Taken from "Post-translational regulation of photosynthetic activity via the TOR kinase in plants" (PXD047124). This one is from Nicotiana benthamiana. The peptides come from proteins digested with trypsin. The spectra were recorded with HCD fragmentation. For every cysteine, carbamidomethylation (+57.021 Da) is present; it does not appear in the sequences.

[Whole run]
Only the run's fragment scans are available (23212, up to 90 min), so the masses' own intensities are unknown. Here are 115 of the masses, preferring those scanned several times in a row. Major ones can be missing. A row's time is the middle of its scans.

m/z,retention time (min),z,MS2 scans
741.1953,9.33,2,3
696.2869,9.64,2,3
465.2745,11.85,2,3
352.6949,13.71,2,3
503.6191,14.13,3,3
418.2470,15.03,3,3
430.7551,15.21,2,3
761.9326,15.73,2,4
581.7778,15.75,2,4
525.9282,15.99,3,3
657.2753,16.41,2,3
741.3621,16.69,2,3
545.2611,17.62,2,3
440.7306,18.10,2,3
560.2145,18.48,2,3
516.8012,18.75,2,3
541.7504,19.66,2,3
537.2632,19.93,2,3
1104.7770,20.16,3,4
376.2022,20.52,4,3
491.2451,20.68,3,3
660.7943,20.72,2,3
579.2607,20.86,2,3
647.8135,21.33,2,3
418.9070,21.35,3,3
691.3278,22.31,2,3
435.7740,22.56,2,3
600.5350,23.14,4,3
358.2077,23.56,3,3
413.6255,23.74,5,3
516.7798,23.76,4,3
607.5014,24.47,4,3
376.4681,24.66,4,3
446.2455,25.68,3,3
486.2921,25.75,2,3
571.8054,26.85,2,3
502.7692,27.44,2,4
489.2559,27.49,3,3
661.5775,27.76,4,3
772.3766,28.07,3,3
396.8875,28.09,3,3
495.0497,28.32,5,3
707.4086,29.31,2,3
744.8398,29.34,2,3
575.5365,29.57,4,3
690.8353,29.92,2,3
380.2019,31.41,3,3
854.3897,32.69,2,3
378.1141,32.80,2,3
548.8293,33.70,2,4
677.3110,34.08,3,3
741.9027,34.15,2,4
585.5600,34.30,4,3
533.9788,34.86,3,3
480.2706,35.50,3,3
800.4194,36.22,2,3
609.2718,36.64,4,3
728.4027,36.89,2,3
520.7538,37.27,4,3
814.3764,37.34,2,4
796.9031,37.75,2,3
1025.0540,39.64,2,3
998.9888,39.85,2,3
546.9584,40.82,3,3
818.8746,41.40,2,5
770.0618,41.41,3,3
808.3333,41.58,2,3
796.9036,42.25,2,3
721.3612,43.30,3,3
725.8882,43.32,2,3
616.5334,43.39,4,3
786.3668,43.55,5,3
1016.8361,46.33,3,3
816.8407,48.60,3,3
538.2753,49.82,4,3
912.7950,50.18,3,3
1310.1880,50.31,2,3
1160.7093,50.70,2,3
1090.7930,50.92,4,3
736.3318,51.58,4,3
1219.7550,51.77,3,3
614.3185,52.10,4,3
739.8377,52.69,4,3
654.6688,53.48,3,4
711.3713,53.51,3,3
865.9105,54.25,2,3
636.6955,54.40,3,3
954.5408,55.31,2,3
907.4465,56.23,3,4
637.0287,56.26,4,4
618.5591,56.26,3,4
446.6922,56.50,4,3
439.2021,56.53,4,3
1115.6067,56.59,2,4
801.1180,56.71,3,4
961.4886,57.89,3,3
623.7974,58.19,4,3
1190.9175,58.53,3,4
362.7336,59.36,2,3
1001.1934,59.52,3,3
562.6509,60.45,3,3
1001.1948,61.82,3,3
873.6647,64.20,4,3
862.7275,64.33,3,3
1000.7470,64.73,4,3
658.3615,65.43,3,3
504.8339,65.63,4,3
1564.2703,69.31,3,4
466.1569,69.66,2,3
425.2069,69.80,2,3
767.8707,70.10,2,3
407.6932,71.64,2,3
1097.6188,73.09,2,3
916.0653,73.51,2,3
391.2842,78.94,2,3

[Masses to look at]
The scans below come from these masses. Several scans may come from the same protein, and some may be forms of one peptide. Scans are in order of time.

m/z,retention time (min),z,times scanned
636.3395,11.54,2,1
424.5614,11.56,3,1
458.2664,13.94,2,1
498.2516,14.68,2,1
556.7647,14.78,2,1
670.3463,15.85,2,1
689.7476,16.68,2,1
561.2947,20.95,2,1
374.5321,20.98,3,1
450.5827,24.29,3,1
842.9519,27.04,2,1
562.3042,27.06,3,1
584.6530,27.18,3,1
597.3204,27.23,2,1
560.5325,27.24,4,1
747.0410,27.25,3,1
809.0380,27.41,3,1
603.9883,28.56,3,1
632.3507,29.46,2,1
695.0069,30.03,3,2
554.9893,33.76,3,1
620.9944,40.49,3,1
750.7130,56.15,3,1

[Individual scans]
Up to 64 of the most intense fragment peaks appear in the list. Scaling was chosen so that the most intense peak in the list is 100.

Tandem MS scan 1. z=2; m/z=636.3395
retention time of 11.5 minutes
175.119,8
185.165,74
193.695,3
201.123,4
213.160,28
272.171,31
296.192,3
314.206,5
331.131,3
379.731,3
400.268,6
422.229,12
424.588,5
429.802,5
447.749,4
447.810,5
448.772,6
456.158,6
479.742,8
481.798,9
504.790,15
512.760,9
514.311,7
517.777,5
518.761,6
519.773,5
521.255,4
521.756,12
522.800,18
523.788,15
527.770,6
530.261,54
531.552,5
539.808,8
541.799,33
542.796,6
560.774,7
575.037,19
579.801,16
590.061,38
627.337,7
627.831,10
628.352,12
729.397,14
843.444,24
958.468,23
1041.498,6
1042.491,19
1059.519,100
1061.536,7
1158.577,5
Best hit: LVTDNTNNKPR (confidence 0.99)
Marked peaks: y1 = 175.119, y2 = 272.171, y3 = 400.268, y4 = 514.311, y5 = 628.352, y6 = 729.397, y7 = 843.444, y7(2+) = 422.229, y8 = 958.468, y8(2+) = 479.742, y9 = 1059.519, y9(2+) = 530.261, y10 = 1158.577, y10(2+) = 579.801, b2 = 213.160, b3 = 314.206, y9-H2O = 1041.498, y9-NH3 = 1042.491, y9-H2O(2+) = 521.255, y9-NH3(2+) = 521.756, b3-H2O = 296.192, a2 = 185.165, precursor-H2O(2+) = 627.337, precursor-NH3(2+) = 627.831, internal-VT = 201.123

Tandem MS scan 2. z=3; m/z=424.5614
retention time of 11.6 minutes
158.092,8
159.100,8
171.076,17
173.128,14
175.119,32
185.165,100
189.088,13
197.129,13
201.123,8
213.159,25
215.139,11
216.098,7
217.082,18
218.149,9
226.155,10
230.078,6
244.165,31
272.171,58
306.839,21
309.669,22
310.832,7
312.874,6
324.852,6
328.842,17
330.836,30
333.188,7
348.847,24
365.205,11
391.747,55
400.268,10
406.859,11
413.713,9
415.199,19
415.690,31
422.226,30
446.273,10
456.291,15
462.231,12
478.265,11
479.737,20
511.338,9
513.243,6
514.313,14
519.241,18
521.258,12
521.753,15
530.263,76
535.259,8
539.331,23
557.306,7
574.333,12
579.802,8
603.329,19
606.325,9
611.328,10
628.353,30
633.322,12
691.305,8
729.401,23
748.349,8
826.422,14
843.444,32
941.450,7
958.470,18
Same neutral mass as scan 1, at another charge and at about the same time. The peaks in common include that scan's y5, y6, y7, y7(2+), y8, y8(2+), y9(2+) and y10(2+).
Best hit: LVTDNTNNKPR (confidence 0.99)
Marked peaks: y1 = 175.119, y2 = 272.171, y3 = 400.268, y4 = 514.313, y5 = 628.353, y6 = 729.401, y6(2+) = 365.205, y7 = 843.444, y7(2+) = 422.226, y8 = 958.470, y8(2+) = 479.737, y9(2+) = 530.263, y10(2+) = 579.802, b2 = 213.159, y1-NH3 = 158.092, y5-NH3 = 611.328, y7-NH3 = 826.422, y7-NH3(2+) = 413.713, y8-NH3 = 941.450, y9-H2O(2+) = 521.258, y9-NH3(2+) = 521.753, a2 = 185.165, internal-VT-CO = 173.128, internal-TD-CO = 189.088, internal-VT = 201.123, internal-NT = 216.098, internal-TD = 217.082, internal-KP = 226.155, internal-DN = 230.078

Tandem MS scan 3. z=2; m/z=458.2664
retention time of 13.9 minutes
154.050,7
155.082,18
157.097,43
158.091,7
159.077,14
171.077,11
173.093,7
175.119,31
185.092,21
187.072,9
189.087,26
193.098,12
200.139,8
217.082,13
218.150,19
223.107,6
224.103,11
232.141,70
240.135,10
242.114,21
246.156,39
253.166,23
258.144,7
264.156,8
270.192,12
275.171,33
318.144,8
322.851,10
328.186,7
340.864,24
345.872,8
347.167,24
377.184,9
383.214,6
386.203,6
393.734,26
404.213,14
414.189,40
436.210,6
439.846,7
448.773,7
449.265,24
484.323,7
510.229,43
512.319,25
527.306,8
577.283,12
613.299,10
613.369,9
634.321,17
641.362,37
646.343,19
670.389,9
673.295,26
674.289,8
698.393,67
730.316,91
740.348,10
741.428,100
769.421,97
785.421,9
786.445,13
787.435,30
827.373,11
Best hit: IRLEEGAK (confidence 0.99)
Marked peaks: y2 = 218.150, y3 = 275.171, y4 = 404.213, y6 = 646.343, b2 = 270.192, b4 = 512.319, b5 = 641.362, b7 = 769.421, y2-H2O = 200.139, y3-NH3 = 258.144, y4-H2O = 386.203, y7-NH3 = 785.421, b2-NH3 = 253.166, a4 = 484.323, a5 = 613.369, a7 = 741.428, precursor-H2O(2+) = 449.265
Further peaks fit a co-eluting peptide: SPGYYDGR, charge 2, m/z 457.70; its peaks: y1 = 175.119, b2 = 185.092, y2 = 232.141, b3 = 242.114, y3 = 347.167, y4 = 510.229, y5 = 673.295, y6 = 730.316, y7 = 827.373

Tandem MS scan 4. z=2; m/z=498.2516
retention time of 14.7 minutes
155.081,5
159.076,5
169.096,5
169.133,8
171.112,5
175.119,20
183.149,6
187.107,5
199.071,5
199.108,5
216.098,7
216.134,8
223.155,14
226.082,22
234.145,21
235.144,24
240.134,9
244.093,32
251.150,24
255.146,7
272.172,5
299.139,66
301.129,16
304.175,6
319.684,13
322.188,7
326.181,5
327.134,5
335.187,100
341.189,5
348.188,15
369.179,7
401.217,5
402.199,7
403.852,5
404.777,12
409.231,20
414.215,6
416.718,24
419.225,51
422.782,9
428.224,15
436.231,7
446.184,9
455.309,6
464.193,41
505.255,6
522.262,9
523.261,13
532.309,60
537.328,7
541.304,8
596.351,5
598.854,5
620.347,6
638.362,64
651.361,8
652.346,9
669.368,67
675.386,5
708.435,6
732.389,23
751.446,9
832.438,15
Best hit: YYHLANSK (confidence 0.99)
Marked peaks: y2 = 234.145, y3 = 348.188, y4 = 419.225, y5 = 532.309, y6 = 669.368, y6(2+) = 335.187, y7 = 832.438, y7(2+) = 416.718, b2 = 327.134, b3 = 464.193, y2-H2O = 216.134, y4-H2O = 401.217, y4-NH3 = 402.199, y6-H2O = 651.361, y6-NH3 = 652.346, y6-H2O(2+) = 326.181, b3-H2O = 446.184, a2 = 299.139, internal-HL-CO = 223.155, internal-HL = 251.150, internal-YH = 301.129, internal-HLA = 322.188, internal-YHL = 414.215, internal-HLAN = 436.231

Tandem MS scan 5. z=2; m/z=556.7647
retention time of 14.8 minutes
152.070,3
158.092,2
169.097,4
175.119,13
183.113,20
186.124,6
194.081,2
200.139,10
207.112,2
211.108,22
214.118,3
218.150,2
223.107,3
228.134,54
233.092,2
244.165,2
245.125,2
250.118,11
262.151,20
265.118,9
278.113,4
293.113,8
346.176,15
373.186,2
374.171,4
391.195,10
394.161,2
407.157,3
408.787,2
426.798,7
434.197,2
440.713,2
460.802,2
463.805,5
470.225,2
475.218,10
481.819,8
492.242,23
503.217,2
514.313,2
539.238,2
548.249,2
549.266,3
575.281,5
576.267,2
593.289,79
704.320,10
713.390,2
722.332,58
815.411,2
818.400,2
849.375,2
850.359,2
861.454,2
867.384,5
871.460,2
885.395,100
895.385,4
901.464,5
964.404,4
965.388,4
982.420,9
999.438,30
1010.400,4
Best hit: LNYETTESR (confidence 0.99)
Marked peaks: y1 = 175.119, y2 = 262.151, y4 = 492.242, y5 = 593.289, y7 = 885.395, y8 = 999.438, b2 = 228.134, b3 = 391.195, b6 = 722.332, y1-NH3 = 158.092, y2-NH3 = 245.125, y4-NH3 = 475.218, y5-H2O = 575.281, y5-NH3 = 576.267, y7-H2O = 867.384, y7-H2O(2+) = 434.197, y8-NH3 = 982.420, b2-NH3 = 211.108, b3-H2O = 373.186, b3-NH3 = 374.171, b4-NH3 = 503.217, b6-H2O = 704.320, a2 = 200.139, precursor-NH3(2+) = 548.249, internal-NY-CO = 250.118, internal-YE-CO = 265.118, internal-NY = 278.113, internal-YE = 293.113, internal-YET = 394.161, internal-NYE = 407.157

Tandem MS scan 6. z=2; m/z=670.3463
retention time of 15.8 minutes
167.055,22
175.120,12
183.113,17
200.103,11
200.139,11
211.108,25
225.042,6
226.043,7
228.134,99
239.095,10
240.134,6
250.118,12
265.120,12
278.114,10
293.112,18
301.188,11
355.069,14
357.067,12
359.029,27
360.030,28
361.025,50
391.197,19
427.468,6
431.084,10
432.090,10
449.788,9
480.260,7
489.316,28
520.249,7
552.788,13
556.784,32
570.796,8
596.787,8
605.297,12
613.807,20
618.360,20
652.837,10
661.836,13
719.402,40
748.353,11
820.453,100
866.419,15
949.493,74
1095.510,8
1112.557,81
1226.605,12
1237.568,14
Relative to scan 5, the neutral mass is about 227.16 Da heavier. The peaks in common include that scan's b2 and b3. Shifted by that mass: that scan's y2 to 489.316 (y4 here), y4 to 719.402 (y6 here), y5 to 820.453 (y7 here), y7 to 1112.557 (y9 here), y8 to 1226.605 (y10 here).
Best hit: LNYETTESRVK (confidence 0.99)
Marked peaks: y4 = 489.316, y5 = 618.360, y6 = 719.402, y7 = 820.453, y8 = 949.493, y9 = 1112.557, y9(2+) = 556.784, y10 = 1226.605, y10(2+) = 613.807, b2 = 228.134, b3 = 391.197, b4 = 520.249, y10-NH3(2+) = 605.297, b2-NH3 = 211.108, a2 = 200.139, precursor-NH3(2+) = 661.836, internal-NY-CO = 250.118, internal-YE-CO = 265.120, internal-NY = 278.114, internal-YE = 293.112

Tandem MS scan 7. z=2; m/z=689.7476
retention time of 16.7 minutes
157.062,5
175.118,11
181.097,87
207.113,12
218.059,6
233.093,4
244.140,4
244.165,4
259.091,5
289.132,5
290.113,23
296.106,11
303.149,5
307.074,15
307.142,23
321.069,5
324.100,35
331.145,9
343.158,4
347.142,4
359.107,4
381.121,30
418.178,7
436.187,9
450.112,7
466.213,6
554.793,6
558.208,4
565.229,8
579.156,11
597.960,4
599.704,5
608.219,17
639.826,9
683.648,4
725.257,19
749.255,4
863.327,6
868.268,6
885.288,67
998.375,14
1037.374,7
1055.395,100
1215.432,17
Best hit: YCGICCEECK (confidence 0.99)
Marked peaks: y2 = 307.142, y3 = 436.187, y4 = 565.229, y5 = 725.257, y6 = 885.288, y7 = 998.375, y8 = 1055.395, y9 = 1215.432, y9(2+) = 608.219, b2 = 324.100, b3 = 381.121, y2-H2O = 289.132, y2-NH3 = 290.113, y3-H2O = 418.178, y6-NH3 = 868.268, y8-H2O = 1037.374, y9-NH3(2+) = 599.704, a2 = 296.106, internal-CG = 218.059, internal-EE = 259.091, internal-CC = 321.069, internal-CGI = 331.145, internal-CCE = 450.112, internal-CCEE = 579.156

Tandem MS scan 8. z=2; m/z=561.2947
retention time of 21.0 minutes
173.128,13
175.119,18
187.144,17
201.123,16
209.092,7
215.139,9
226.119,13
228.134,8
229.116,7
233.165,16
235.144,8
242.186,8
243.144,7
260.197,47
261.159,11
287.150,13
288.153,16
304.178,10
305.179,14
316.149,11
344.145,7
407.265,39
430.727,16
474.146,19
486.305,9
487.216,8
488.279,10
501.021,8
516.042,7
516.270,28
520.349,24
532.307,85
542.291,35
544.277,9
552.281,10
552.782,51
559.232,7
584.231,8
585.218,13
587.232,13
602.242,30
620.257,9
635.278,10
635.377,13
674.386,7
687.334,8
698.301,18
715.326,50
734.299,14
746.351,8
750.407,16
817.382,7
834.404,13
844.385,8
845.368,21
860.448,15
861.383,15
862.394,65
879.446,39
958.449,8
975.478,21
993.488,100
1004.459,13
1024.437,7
Best hit: KNDDEIFIK (confidence 0.95)
Marked peaks: y2 = 260.197, y3 = 407.265, y4 = 520.349, y7 = 879.446, y8 = 993.488, b2 = 243.144, b5 = 602.242, b6 = 715.326, b7 = 862.394, b8 = 975.478, y2-H2O = 242.186, b2-NH3 = 226.119, b5-H2O = 584.231, b5-NH3 = 585.218, b6-NH3 = 698.301, b7-H2O = 844.385, b7-NH3 = 845.368, b8-NH3 = 958.449, a6 = 687.334, a7 = 834.404, precursor-NH3(2+) = 552.782, internal-IF-CO = 233.165, internal-IF = 261.159, internal-NDDE = 474.146

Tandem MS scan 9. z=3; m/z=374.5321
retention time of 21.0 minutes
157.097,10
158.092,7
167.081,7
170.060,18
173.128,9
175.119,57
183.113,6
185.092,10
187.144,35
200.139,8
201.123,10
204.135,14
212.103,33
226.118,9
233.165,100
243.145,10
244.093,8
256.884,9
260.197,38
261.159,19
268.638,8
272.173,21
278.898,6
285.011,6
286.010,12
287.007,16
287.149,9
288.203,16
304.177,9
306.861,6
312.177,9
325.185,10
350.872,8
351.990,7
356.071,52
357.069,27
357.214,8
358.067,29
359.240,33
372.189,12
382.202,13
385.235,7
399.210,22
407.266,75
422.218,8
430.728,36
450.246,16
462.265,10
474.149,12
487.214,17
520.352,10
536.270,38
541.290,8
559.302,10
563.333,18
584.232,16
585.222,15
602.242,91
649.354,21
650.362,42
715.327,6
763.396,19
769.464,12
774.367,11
The same neutral mass as scan 8, at another charge and at about the same time. The peaks in common include scan 8's b2, b5, b6, y2, y3 and y4.
Best hit: KNDDEIFIK (confidence 0.85)
Marked peaks: y2 = 260.197, y3 = 407.266, y3(2+) = 204.135, y4 = 520.352, b2 = 243.145, b5 = 602.242, b6 = 715.327, b2-NH3 = 226.118, b5-H2O = 584.232, internal-NDDE = 474.149

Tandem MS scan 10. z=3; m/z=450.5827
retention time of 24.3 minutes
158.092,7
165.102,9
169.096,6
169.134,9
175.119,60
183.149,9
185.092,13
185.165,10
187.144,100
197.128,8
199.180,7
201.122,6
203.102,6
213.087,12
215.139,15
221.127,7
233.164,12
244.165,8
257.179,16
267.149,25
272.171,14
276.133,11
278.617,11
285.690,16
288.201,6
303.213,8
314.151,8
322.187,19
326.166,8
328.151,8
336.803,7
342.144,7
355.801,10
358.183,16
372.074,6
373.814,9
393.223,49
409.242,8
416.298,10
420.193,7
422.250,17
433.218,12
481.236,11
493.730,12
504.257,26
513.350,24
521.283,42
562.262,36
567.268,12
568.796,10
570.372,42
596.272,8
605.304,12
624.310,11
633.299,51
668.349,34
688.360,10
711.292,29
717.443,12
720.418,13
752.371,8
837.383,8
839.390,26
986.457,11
Best hit: REFEAFGPIKR (confidence 0.99)
Marked peaks: y1 = 175.119, y2 = 303.213, y3 = 416.298, y4 = 513.350, y4(2+) = 257.179, y5 = 570.372, y5(2+) = 285.690, y6 = 717.443, b3 = 433.218, b4 = 562.262, b5 = 633.299, b7 = 837.383, y1-NH3 = 158.092, a5 = 605.304, internal-AFG = 276.133
Further peaks fit a co-eluting peptide: TIFFKDDGNYK, charge 3, m/z 449.89; its peaks: b2 = 215.139, y4 = 481.236, y6 = 711.292, y7 = 839.390, y8 = 986.457

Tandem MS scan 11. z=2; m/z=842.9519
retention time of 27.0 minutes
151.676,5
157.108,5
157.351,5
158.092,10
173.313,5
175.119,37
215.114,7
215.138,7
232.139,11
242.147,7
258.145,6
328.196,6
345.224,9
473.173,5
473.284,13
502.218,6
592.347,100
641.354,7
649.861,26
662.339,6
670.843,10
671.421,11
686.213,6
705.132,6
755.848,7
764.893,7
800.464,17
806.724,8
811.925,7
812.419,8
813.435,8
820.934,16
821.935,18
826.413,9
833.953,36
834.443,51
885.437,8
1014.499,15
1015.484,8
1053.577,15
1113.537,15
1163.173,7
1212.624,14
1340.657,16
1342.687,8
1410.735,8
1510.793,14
Best hit: VGTEDVNR[+14.0157]EVVQIGR (confidence 0.65)
Marked peaks: y1 = 175.119, y2 = 232.139, y3 = 345.224, y4 = 473.284, y6 = 671.421, y7 = 800.464, y10(2+) = 592.347, y11(2+) = 649.861, y13(2+) = 764.893, b3 = 258.145, b5 = 502.218, b8 = 885.437, b9 = 1014.499, b10 = 1113.537, b11 = 1212.624, b12 = 1340.657, b12(2+) = 670.843, b14 = 1510.793, y1-H2O = 157.108, y1-NH3 = 158.092, y2-NH3 = 215.114, y3-NH3 = 328.196, y11-NH3(2+) = 641.354, y12-NH3 = 1410.735, b12-NH3(2+) = 662.339, precursor-H2O(2+) = 833.953, precursor-NH3(2+) = 834.443, internal-QI = 242.147

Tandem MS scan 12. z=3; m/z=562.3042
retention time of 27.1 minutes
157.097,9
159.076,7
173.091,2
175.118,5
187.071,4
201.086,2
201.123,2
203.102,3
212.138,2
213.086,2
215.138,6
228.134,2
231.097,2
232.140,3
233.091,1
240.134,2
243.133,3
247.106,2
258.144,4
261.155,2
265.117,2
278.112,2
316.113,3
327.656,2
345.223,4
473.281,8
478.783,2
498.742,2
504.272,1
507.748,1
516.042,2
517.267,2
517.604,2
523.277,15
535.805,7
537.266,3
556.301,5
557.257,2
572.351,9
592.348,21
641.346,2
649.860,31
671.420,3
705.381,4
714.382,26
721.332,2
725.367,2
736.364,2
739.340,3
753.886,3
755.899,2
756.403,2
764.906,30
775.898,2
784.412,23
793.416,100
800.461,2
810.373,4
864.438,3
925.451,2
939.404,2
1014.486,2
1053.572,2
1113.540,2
Best hit: unknown

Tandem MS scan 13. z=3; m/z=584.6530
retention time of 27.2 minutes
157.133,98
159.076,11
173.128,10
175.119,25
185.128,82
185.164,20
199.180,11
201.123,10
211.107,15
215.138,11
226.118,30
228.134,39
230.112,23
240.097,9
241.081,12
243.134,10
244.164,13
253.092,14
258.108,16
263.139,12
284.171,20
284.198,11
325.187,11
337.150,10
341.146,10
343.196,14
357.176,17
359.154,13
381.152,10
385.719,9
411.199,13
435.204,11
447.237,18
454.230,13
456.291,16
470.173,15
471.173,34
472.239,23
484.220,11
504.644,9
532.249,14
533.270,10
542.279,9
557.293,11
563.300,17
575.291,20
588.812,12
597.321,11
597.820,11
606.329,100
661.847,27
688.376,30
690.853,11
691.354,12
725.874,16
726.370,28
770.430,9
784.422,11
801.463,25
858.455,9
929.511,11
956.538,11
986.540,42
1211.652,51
Best hit: ALVQEPQGQLLQYHK (confidence 0.99)
Marked peaks: y2 = 284.171, y3 = 447.237, y4 = 575.291, y5 = 688.376, y6 = 801.463, y7 = 929.511, y8 = 986.540, y10 = 1211.652, y10(2+) = 606.329, y13(2+) = 784.422, b2 = 185.128, b3 = 284.198, y10-NH3(2+) = 597.820, y11-H2O(2+) = 661.847, y12-H2O(2+) = 725.874, y12-NH3(2+) = 726.370, a2 = 157.133, internal-PQ = 226.118, internal-VQ = 228.134, internal-QE-CO = 230.112, internal-QE-H2O = 240.097, internal-QE = 258.108, internal-VQE = 357.176, internal-PQGQ = 411.199, internal-VQEP = 454.230

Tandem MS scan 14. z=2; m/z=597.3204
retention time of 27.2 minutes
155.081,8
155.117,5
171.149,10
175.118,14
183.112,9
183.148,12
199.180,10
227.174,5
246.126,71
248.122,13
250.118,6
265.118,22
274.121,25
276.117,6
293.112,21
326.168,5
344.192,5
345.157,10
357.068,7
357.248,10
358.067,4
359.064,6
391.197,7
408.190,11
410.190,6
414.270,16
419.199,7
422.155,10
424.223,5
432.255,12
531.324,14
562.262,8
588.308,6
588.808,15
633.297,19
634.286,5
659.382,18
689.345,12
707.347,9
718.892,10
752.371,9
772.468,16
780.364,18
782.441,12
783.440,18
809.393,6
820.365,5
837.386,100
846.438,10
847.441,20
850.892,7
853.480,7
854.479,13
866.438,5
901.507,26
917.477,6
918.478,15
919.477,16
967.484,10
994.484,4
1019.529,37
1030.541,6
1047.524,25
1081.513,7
Against scan 10, this peptide measures about 156.10 Da lighter. Shared peaks include scan 10's b4, b5 and b7. Shifted by that mass: that scan's y4 to 357.248 (y3 here), y5 to 414.270 (y4 here).
Best hit: REFEAFGPIK (confidence 0.99)
Marked peaks: y3 = 357.248, y4 = 414.270, b4 = 562.262, b5 = 633.297, b6 = 780.364, b7 = 837.386, b7(2+) = 419.199, b9 = 1047.524, b7-NH3 = 820.365, b7-H2O(2+) = 410.190, a6 = 752.371, a7 = 809.393, a9 = 1019.529, precursor-H2O(2+) = 588.308, precursor-NH3(2+) = 588.808

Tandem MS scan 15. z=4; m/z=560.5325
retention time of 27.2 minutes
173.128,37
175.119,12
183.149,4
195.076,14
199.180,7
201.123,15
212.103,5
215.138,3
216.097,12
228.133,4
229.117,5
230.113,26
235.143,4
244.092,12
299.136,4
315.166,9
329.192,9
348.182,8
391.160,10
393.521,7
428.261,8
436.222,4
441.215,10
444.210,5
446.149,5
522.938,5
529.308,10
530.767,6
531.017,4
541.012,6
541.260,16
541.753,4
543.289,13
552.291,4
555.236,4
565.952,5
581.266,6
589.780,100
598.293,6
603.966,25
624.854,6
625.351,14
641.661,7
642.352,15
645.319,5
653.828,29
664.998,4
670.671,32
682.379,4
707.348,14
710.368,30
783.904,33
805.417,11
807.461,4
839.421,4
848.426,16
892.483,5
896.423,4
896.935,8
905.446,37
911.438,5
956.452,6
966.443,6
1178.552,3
Best hit: TQSINEFLKPAEGENYSRR (confidence 0.99)
Marked peaks: y1 = 175.119, y5(2+) = 348.182, y7(2+) = 441.215, y10 = 1178.552, y10(2+) = 589.780, y10(3+) = 393.521, y11(2+) = 653.828, y11(3+) = 436.222, y12(2+) = 710.368, y13(2+) = 783.904, y13(3+) = 522.938, y14(2+) = 848.426, y14(3+) = 565.952, y15(2+) = 905.446, y15(3+) = 603.966, y16(3+) = 641.661, y17(3+) = 670.671, b2 = 230.113, b16(2+) = 911.438, y10-NH3(2+) = 581.266, y11-NH3(2+) = 645.319, y14-H2O(2+) = 839.421, y15-NH3(2+) = 896.935, b2-H2O = 212.103, b3-H2O = 299.136, internal-SI-CO = 173.128, internal-SI = 201.123, internal-QS = 216.097, internal-IN = 228.133, internal-NE = 244.092, internal-SIN = 315.166, internal-NEF = 391.160, internal-SINE = 444.210

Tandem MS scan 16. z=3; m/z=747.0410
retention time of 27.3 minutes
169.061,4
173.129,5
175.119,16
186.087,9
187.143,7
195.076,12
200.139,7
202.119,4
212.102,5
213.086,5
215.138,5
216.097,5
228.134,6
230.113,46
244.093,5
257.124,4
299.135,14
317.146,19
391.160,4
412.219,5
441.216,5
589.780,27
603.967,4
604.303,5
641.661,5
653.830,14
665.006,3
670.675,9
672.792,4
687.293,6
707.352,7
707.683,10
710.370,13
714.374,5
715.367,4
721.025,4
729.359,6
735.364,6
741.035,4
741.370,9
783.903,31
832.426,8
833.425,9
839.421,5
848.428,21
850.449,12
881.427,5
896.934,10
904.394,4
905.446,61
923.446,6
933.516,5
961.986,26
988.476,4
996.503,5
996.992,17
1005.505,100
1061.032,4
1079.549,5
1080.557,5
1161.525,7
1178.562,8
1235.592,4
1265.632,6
Same neutral mass as scan 15, in a different charge state and at about the same time. The peaks in common include scan 15's y10(2+), y11(2+), y12(2+), y13(2+), y14(2+), y15(2+), y16(3+) and y17(3+).
Best hit: TQSINEFLKPAEGENYSRR (confidence 0.99)
Marked peaks: y1 = 175.119, y7 = 881.427, y7(2+) = 441.216, y10 = 1178.562, y10(2+) = 589.780, y11(2+) = 653.830, y12(2+) = 710.370, y13(2+) = 783.903, y14(2+) = 848.428, y15(2+) = 905.446, y16(2+) = 961.986, y16(3+) = 641.661, y17(2+) = 1005.505, y17(3+) = 670.675, b2 = 230.113, b3 = 317.146, y10-NH3 = 1161.525, y14-H2O(2+) = 839.421, y15-NH3(2+) = 896.934, y17-H2O(2+) = 996.503, y17-NH3(2+) = 996.992, y18-NH3(2+) = 1061.032, b2-H2O = 212.102, b2-NH3 = 213.086, b3-H2O = 299.135, b4-H2O = 412.219, a2 = 202.119, precursor-H2O(3+) = 741.035, precursor-NH3(3+) = 741.370, internal-IN-CO = 200.139, internal-QS = 216.097, internal-IN = 228.134, internal-NE = 244.093, internal-NEF = 391.160

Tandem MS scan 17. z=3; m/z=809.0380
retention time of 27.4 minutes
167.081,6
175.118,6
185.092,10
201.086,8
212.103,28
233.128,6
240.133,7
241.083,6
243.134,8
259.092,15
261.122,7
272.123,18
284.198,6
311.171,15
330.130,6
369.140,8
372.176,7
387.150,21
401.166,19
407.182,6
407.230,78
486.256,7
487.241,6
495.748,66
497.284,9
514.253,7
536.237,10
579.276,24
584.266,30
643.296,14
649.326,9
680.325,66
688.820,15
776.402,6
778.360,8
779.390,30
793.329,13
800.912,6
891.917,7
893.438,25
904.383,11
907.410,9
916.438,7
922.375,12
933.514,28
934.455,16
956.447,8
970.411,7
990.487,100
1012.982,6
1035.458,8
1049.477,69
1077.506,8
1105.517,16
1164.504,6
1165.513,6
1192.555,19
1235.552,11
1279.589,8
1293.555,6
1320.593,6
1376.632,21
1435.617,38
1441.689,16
Best hit: AAEELEKYDPSSDPNVTGDPYK (confidence 0.99)
Marked peaks: y3 = 407.230, y5 = 579.276, y6 = 680.325, y7 = 779.390, y8 = 893.438, y9 = 990.487, y9(2+) = 495.748, y10 = 1105.517, y11 = 1192.555, y12 = 1279.589, y13 = 1376.632, y13(2+) = 688.820, y16(2+) = 891.917, y17(2+) = 956.447, y18(2+) = 1012.982, y19(2+) = 1077.506, b3 = 272.123, b4 = 401.166, b5 = 514.253, b6 = 643.296, b8 = 934.455, b9 = 1049.477, b12 = 1320.593, b13 = 1435.617, y9-NH3(2+) = 487.241, b8-H2O = 916.438, a5 = 486.256, internal-PS-H2O = 167.081, internal-PS = 185.092, internal-AE = 201.086, internal-PN = 212.103, internal-PY-CO = 233.128, internal-EE-H2O = 241.083, internal-EL = 243.134, internal-EE = 259.092, internal-PY = 261.122, internal-PNV = 311.171, internal-AEE = 330.130, internal-EEL = 372.176, internal-DPSS = 387.150, internal-EKYD = 536.237, internal-PNVTGD = 584.266

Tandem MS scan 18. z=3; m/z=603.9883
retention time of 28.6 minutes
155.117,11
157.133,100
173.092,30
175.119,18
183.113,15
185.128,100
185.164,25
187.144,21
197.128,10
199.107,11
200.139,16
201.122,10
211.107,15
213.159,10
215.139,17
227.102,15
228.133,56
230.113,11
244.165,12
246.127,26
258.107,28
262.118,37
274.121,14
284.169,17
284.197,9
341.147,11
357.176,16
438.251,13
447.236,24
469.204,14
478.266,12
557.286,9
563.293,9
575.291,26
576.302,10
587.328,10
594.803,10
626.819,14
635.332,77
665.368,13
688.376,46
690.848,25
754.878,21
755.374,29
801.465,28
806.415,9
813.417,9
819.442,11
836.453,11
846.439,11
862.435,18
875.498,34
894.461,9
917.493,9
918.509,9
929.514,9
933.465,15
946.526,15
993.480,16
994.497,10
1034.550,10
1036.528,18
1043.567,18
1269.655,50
Best hit: ALVQEPENQLLQYHK (confidence 0.99)
Marked peaks: y2 = 284.169, y3 = 447.236, y4 = 575.291, y5 = 688.376, y6 = 801.465, y7 = 929.514, y8 = 1043.567, y10 = 1269.655, y10(2+) = 635.332, y13(2+) = 813.417, b2 = 185.128, b3 = 284.197, y4-H2O = 557.286, y10-NH3(2+) = 626.819, y11-H2O(2+) = 690.848, y12-H2O(2+) = 754.878, y12-NH3(2+) = 755.374, a2 = 157.133, internal-LV-CO = 185.164, internal-EP-CO = 199.107, internal-VQ-CO = 200.139, internal-LV = 213.159, internal-EP = 227.102, internal-VQ = 228.133, internal-QE-CO = 230.113, internal-QE = 258.107, internal-PEN = 341.147, internal-VQE = 357.176, internal-PENQ = 469.204

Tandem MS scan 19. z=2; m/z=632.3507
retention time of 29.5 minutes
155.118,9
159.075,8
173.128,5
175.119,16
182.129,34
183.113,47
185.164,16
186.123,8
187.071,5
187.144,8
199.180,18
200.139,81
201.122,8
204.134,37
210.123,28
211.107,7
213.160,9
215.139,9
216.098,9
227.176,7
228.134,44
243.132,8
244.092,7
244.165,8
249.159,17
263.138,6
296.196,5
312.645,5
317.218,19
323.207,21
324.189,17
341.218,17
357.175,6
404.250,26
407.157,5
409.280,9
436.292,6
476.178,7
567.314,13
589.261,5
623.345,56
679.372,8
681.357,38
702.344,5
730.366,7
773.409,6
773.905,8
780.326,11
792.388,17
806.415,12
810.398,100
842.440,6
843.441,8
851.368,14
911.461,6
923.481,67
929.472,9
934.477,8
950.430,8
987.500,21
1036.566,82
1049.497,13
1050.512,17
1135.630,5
Best hit: QVLIENYSLGK (confidence 0.99)
Marked peaks: y2 = 204.134, y3 = 317.218, y4 = 404.250, y5 = 567.314, y6 = 681.357, y7 = 810.398, y8 = 923.481, y9 = 1036.566, y10 = 1135.630, b2 = 228.134, b3 = 341.218, y2-H2O = 186.123, y7-H2O = 792.388, b2-H2O = 210.123, b2-NH3 = 211.107, b3-H2O = 323.207, b3-NH3 = 324.189, b4-H2O = 436.292, b6-H2O = 679.372, b7-H2O = 842.440, b8-H2O = 929.472, a2 = 200.139, precursor-H2O(2+) = 623.345, internal-SL-CO = 173.128, internal-SL-H2O = 183.113, internal-VL-CO = 185.164, internal-LI-CO = 199.180, internal-SL = 201.122, internal-VL = 213.160, internal-IE-CO = 215.139, internal-EN-CO = 216.098, internal-LI = 227.176, internal-IE = 243.132, internal-EN = 244.092, internal-IEN = 357.175, internal-ENY = 407.157

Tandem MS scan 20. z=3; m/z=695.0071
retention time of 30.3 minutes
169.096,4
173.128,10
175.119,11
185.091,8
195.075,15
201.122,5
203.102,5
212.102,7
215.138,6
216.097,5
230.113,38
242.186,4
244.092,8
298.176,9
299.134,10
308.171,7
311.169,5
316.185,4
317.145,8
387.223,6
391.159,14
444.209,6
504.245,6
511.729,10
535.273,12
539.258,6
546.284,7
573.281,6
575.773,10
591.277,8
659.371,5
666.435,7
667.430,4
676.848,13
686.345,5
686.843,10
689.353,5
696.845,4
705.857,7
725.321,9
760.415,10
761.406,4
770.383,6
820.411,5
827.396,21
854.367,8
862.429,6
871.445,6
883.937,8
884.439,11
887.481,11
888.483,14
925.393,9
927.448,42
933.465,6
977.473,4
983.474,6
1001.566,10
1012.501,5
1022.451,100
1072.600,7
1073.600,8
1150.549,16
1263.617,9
Relative to scan 15, this peptide measures about 156.10 Da lighter. Recurring here: scan 15's b2 and y1. Moved by the same mass, divided by the ion's charge: scan 15's y10 to 1022.451 (y9 here), y10(2+) to 511.729 (y9(2+) here), y11(2+) to 575.773 (y10(2+) here), y13(2+) to 705.857 (y12(2+) here), y14(2+) to 770.383 (y13(2+) here).
Best hit: TQSINEFLKPAEGENYSR (confidence 0.99)
Marked peaks: y1 = 175.119, y4 = 539.258, y6 = 725.321, y7 = 854.367, y8 = 925.393, y9 = 1022.451, y9(2+) = 511.729, y10 = 1150.549, y10(2+) = 575.773, y11 = 1263.617, y12(2+) = 705.857, y13(2+) = 770.383, y14(2+) = 827.396, y15(2+) = 883.937, y16(2+) = 927.448, b2 = 230.113, b3 = 317.145, b8 = 933.465, y12-H2O(2+) = 696.845, b2-H2O = 212.102, b3-H2O = 299.134, internal-PA = 169.096, internal-SI-CO = 173.128, internal-SI = 201.122, internal-QS = 216.097, internal-LK = 242.186, internal-NE = 244.092, internal-NEF = 391.159, internal-SINE = 444.209, internal-INEF = 504.245, y15(2+) iso1 = 884.439

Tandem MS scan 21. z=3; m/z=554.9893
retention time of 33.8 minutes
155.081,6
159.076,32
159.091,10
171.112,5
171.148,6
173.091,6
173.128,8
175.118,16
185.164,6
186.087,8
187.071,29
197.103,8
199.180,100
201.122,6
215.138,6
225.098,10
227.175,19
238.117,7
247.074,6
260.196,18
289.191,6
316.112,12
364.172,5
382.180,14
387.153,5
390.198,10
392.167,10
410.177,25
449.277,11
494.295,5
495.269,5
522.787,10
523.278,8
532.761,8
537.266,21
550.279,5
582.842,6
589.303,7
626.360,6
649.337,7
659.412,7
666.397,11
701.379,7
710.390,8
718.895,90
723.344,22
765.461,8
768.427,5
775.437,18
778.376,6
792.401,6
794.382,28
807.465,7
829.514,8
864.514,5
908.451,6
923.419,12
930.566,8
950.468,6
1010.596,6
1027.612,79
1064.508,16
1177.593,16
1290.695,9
Best hit: LIGQSHPTGLTANLLK (confidence 0.99)
Marked peaks: y2 = 260.196, y6 = 659.412, y8 = 829.514, y9 = 930.566, y10 = 1027.612, y11(2+) = 582.842, y12(2+) = 626.360, y14(2+) = 718.895, y15(2+) = 775.437, b2 = 227.175, b13 = 1290.695, y10-NH3 = 1010.596, y14-NH3(2+) = 710.390, a2 = 199.180, internal-TA-H2O = 155.081, internal-TG = 159.076, internal-IG = 171.112, internal-TA = 173.091, internal-GQ = 186.087, internal-SH-CO = 197.103, internal-LT = 215.138, internal-SH = 225.098, internal-GQSH = 410.177

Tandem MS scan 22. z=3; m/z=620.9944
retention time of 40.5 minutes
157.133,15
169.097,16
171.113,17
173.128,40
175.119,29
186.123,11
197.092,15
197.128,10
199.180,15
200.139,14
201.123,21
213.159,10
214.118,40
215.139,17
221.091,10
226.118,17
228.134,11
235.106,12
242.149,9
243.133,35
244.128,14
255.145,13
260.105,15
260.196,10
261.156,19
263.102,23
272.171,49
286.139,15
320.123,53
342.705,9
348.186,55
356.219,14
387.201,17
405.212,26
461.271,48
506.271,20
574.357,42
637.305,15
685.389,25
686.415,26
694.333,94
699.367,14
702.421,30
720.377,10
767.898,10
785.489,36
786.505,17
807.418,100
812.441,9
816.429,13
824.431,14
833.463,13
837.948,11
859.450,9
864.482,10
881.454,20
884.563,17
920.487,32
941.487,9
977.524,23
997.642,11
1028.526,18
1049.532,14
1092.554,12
Best hit: VNLDKELESMQLLSNK (confidence 0.99)
Marked peaks: y2 = 261.156, y3 = 348.186, y4 = 461.271, y5 = 574.357, y6 = 702.421, y7 = 833.463, y8 = 920.487, y9 = 1049.532, y13(2+) = 767.898, y14(2+) = 824.431, y15(2+) = 881.454, b2 = 214.118, b6 = 699.367, b7 = 812.441, b8 = 941.487, b9 = 1028.526, y2-NH3 = 244.128, y6-NH3 = 685.389, y6-H2O(2+) = 342.705, y7-NH3 = 816.429, b2-NH3 = 197.092, a2 = 186.123

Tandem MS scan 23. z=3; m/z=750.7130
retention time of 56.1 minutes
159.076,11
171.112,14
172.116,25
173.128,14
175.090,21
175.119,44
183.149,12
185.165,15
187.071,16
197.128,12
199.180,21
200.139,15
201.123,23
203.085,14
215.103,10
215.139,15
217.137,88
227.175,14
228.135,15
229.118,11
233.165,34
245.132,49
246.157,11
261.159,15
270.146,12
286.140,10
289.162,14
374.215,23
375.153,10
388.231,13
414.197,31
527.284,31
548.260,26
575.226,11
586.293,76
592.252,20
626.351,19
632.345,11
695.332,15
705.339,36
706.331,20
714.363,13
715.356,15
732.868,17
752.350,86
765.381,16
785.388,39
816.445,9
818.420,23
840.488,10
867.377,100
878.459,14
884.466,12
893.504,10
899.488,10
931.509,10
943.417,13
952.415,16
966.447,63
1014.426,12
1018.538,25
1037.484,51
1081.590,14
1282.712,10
Best hit: DAINIVLTASDVAVDGFCVNR at M+1 (confidence 0.99)
Marked peaks: y1 = 175.119, y2 = 289.162, y3 = 388.231, y4 = 548.260, y5 = 695.332, y6 = 752.350, y7 = 867.377, y8 = 966.447, y9 = 1037.484, b2 = 187.071, b4 = 414.197, b5 = 527.284, b6 = 626.351, b8 = 840.488, b9-H2O = 893.504, a2 = 159.076, internal-DVA = 286.140, internal-TASD = 375.153

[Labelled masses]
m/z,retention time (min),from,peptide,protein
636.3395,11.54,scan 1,LVTDNTNNKPR,U1 small nuclear ribonucleoprotein 70 kDa (A0A1U7WWM7)
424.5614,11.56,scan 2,LVTDNTNNKPR,U1 small nuclear ribonucleoprotein 70 kDa (A0A1U7WWM7)
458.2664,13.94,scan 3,IRLEEGAK,U1 small nuclear ribonucleoprotein 70 kDa (A0A1U7WWM7)
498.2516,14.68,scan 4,YYHLANSK,PHI-1
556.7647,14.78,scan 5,LNYETTESR,U1 small nuclear ribonucleoprotein 70 kDa (A0A1U7WWM7)
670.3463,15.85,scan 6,LNYETTESRVK,U1 small nuclear ribonucleoprotein 70 kDa (A0A1U7WWM7)
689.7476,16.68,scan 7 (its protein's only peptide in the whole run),YCGICCEECK,Snakin-1 (A0A1U7XXB4) (rests on one peptide)
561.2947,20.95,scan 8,KNDDEIFIK,RggA
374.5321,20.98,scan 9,KNDDEIFIK,RggA
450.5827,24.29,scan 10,REFEAFGPIKR,U1 small nuclear ribonucleoprotein 70 kDa (A0A1U7WWM7)
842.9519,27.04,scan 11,VGTEDVNR[+14.0157]EVVQIGR (uncertain),"U1 small nuclear ribonucleoprotein 70 kDa (A0A1U7WWM7), if the peptide is right"
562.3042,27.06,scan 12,not assigned,-
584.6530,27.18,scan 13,ALVQEPQGQLLQYHK,a variant or close relative of PHI-1
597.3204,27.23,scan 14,REFEAFGPIK,U1 small nuclear ribonucleoprotein 70 kDa (A0A1U7WWM7)
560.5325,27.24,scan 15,TQSINEFLKPAEGENYSRR,RggA
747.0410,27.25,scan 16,TQSINEFLKPAEGENYSRR,RggA
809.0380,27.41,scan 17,AAEELEKYDPSSDPNVTGDPYK,U1 small nuclear ribonucleoprotein 70 kDa (A0A1U7WWM7)
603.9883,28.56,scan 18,ALVQEPENQLLQYHK,PHI-1
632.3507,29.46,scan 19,QVLIENYSLGK,a variant or close relative of PHI-1
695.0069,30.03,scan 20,TQSINEFLKPAEGENYSR,RggA
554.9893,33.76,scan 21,LIGQSHPTGLTANLLK,U1 small nuclear ribonucleoprotein 70 kDa (A0A1U7WWM7)
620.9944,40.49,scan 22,VNLDKELESMQLLSNK,RggA
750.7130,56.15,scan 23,DAINIVLTASDVAVDGFCVNR at M+1,PHI-1

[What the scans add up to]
- Scans 1, 2, 3, 5, 6, 10, 14, 17 and 21: 8 peptides of U1 small nuclear ribonucleoprotein 70 kDa (LOC104228336, A0A1U7WWM7, Nicotiana sylvestris). These scans cover residues 32-47, 107-114, 116-137, 144-165 and 168-178 of its 473 residues. Scan 11 may belong here too.
- Scans 4, 13, 18, 19 and 23: 5 peptides of Protein PHOSPHATE-INDUCED 1 (PHI-1, O82161, Nicotiana tabacum) or of its close relatives.
- Scans 8, 9, 15, 16, 20 and 22: 4 peptides of RGG repeats nuclear RNA binding protein A (RggA, Q9SQ56, Nicotiana tabacum). These scans cover residues 198-222 and 240-258 of its 299 residues.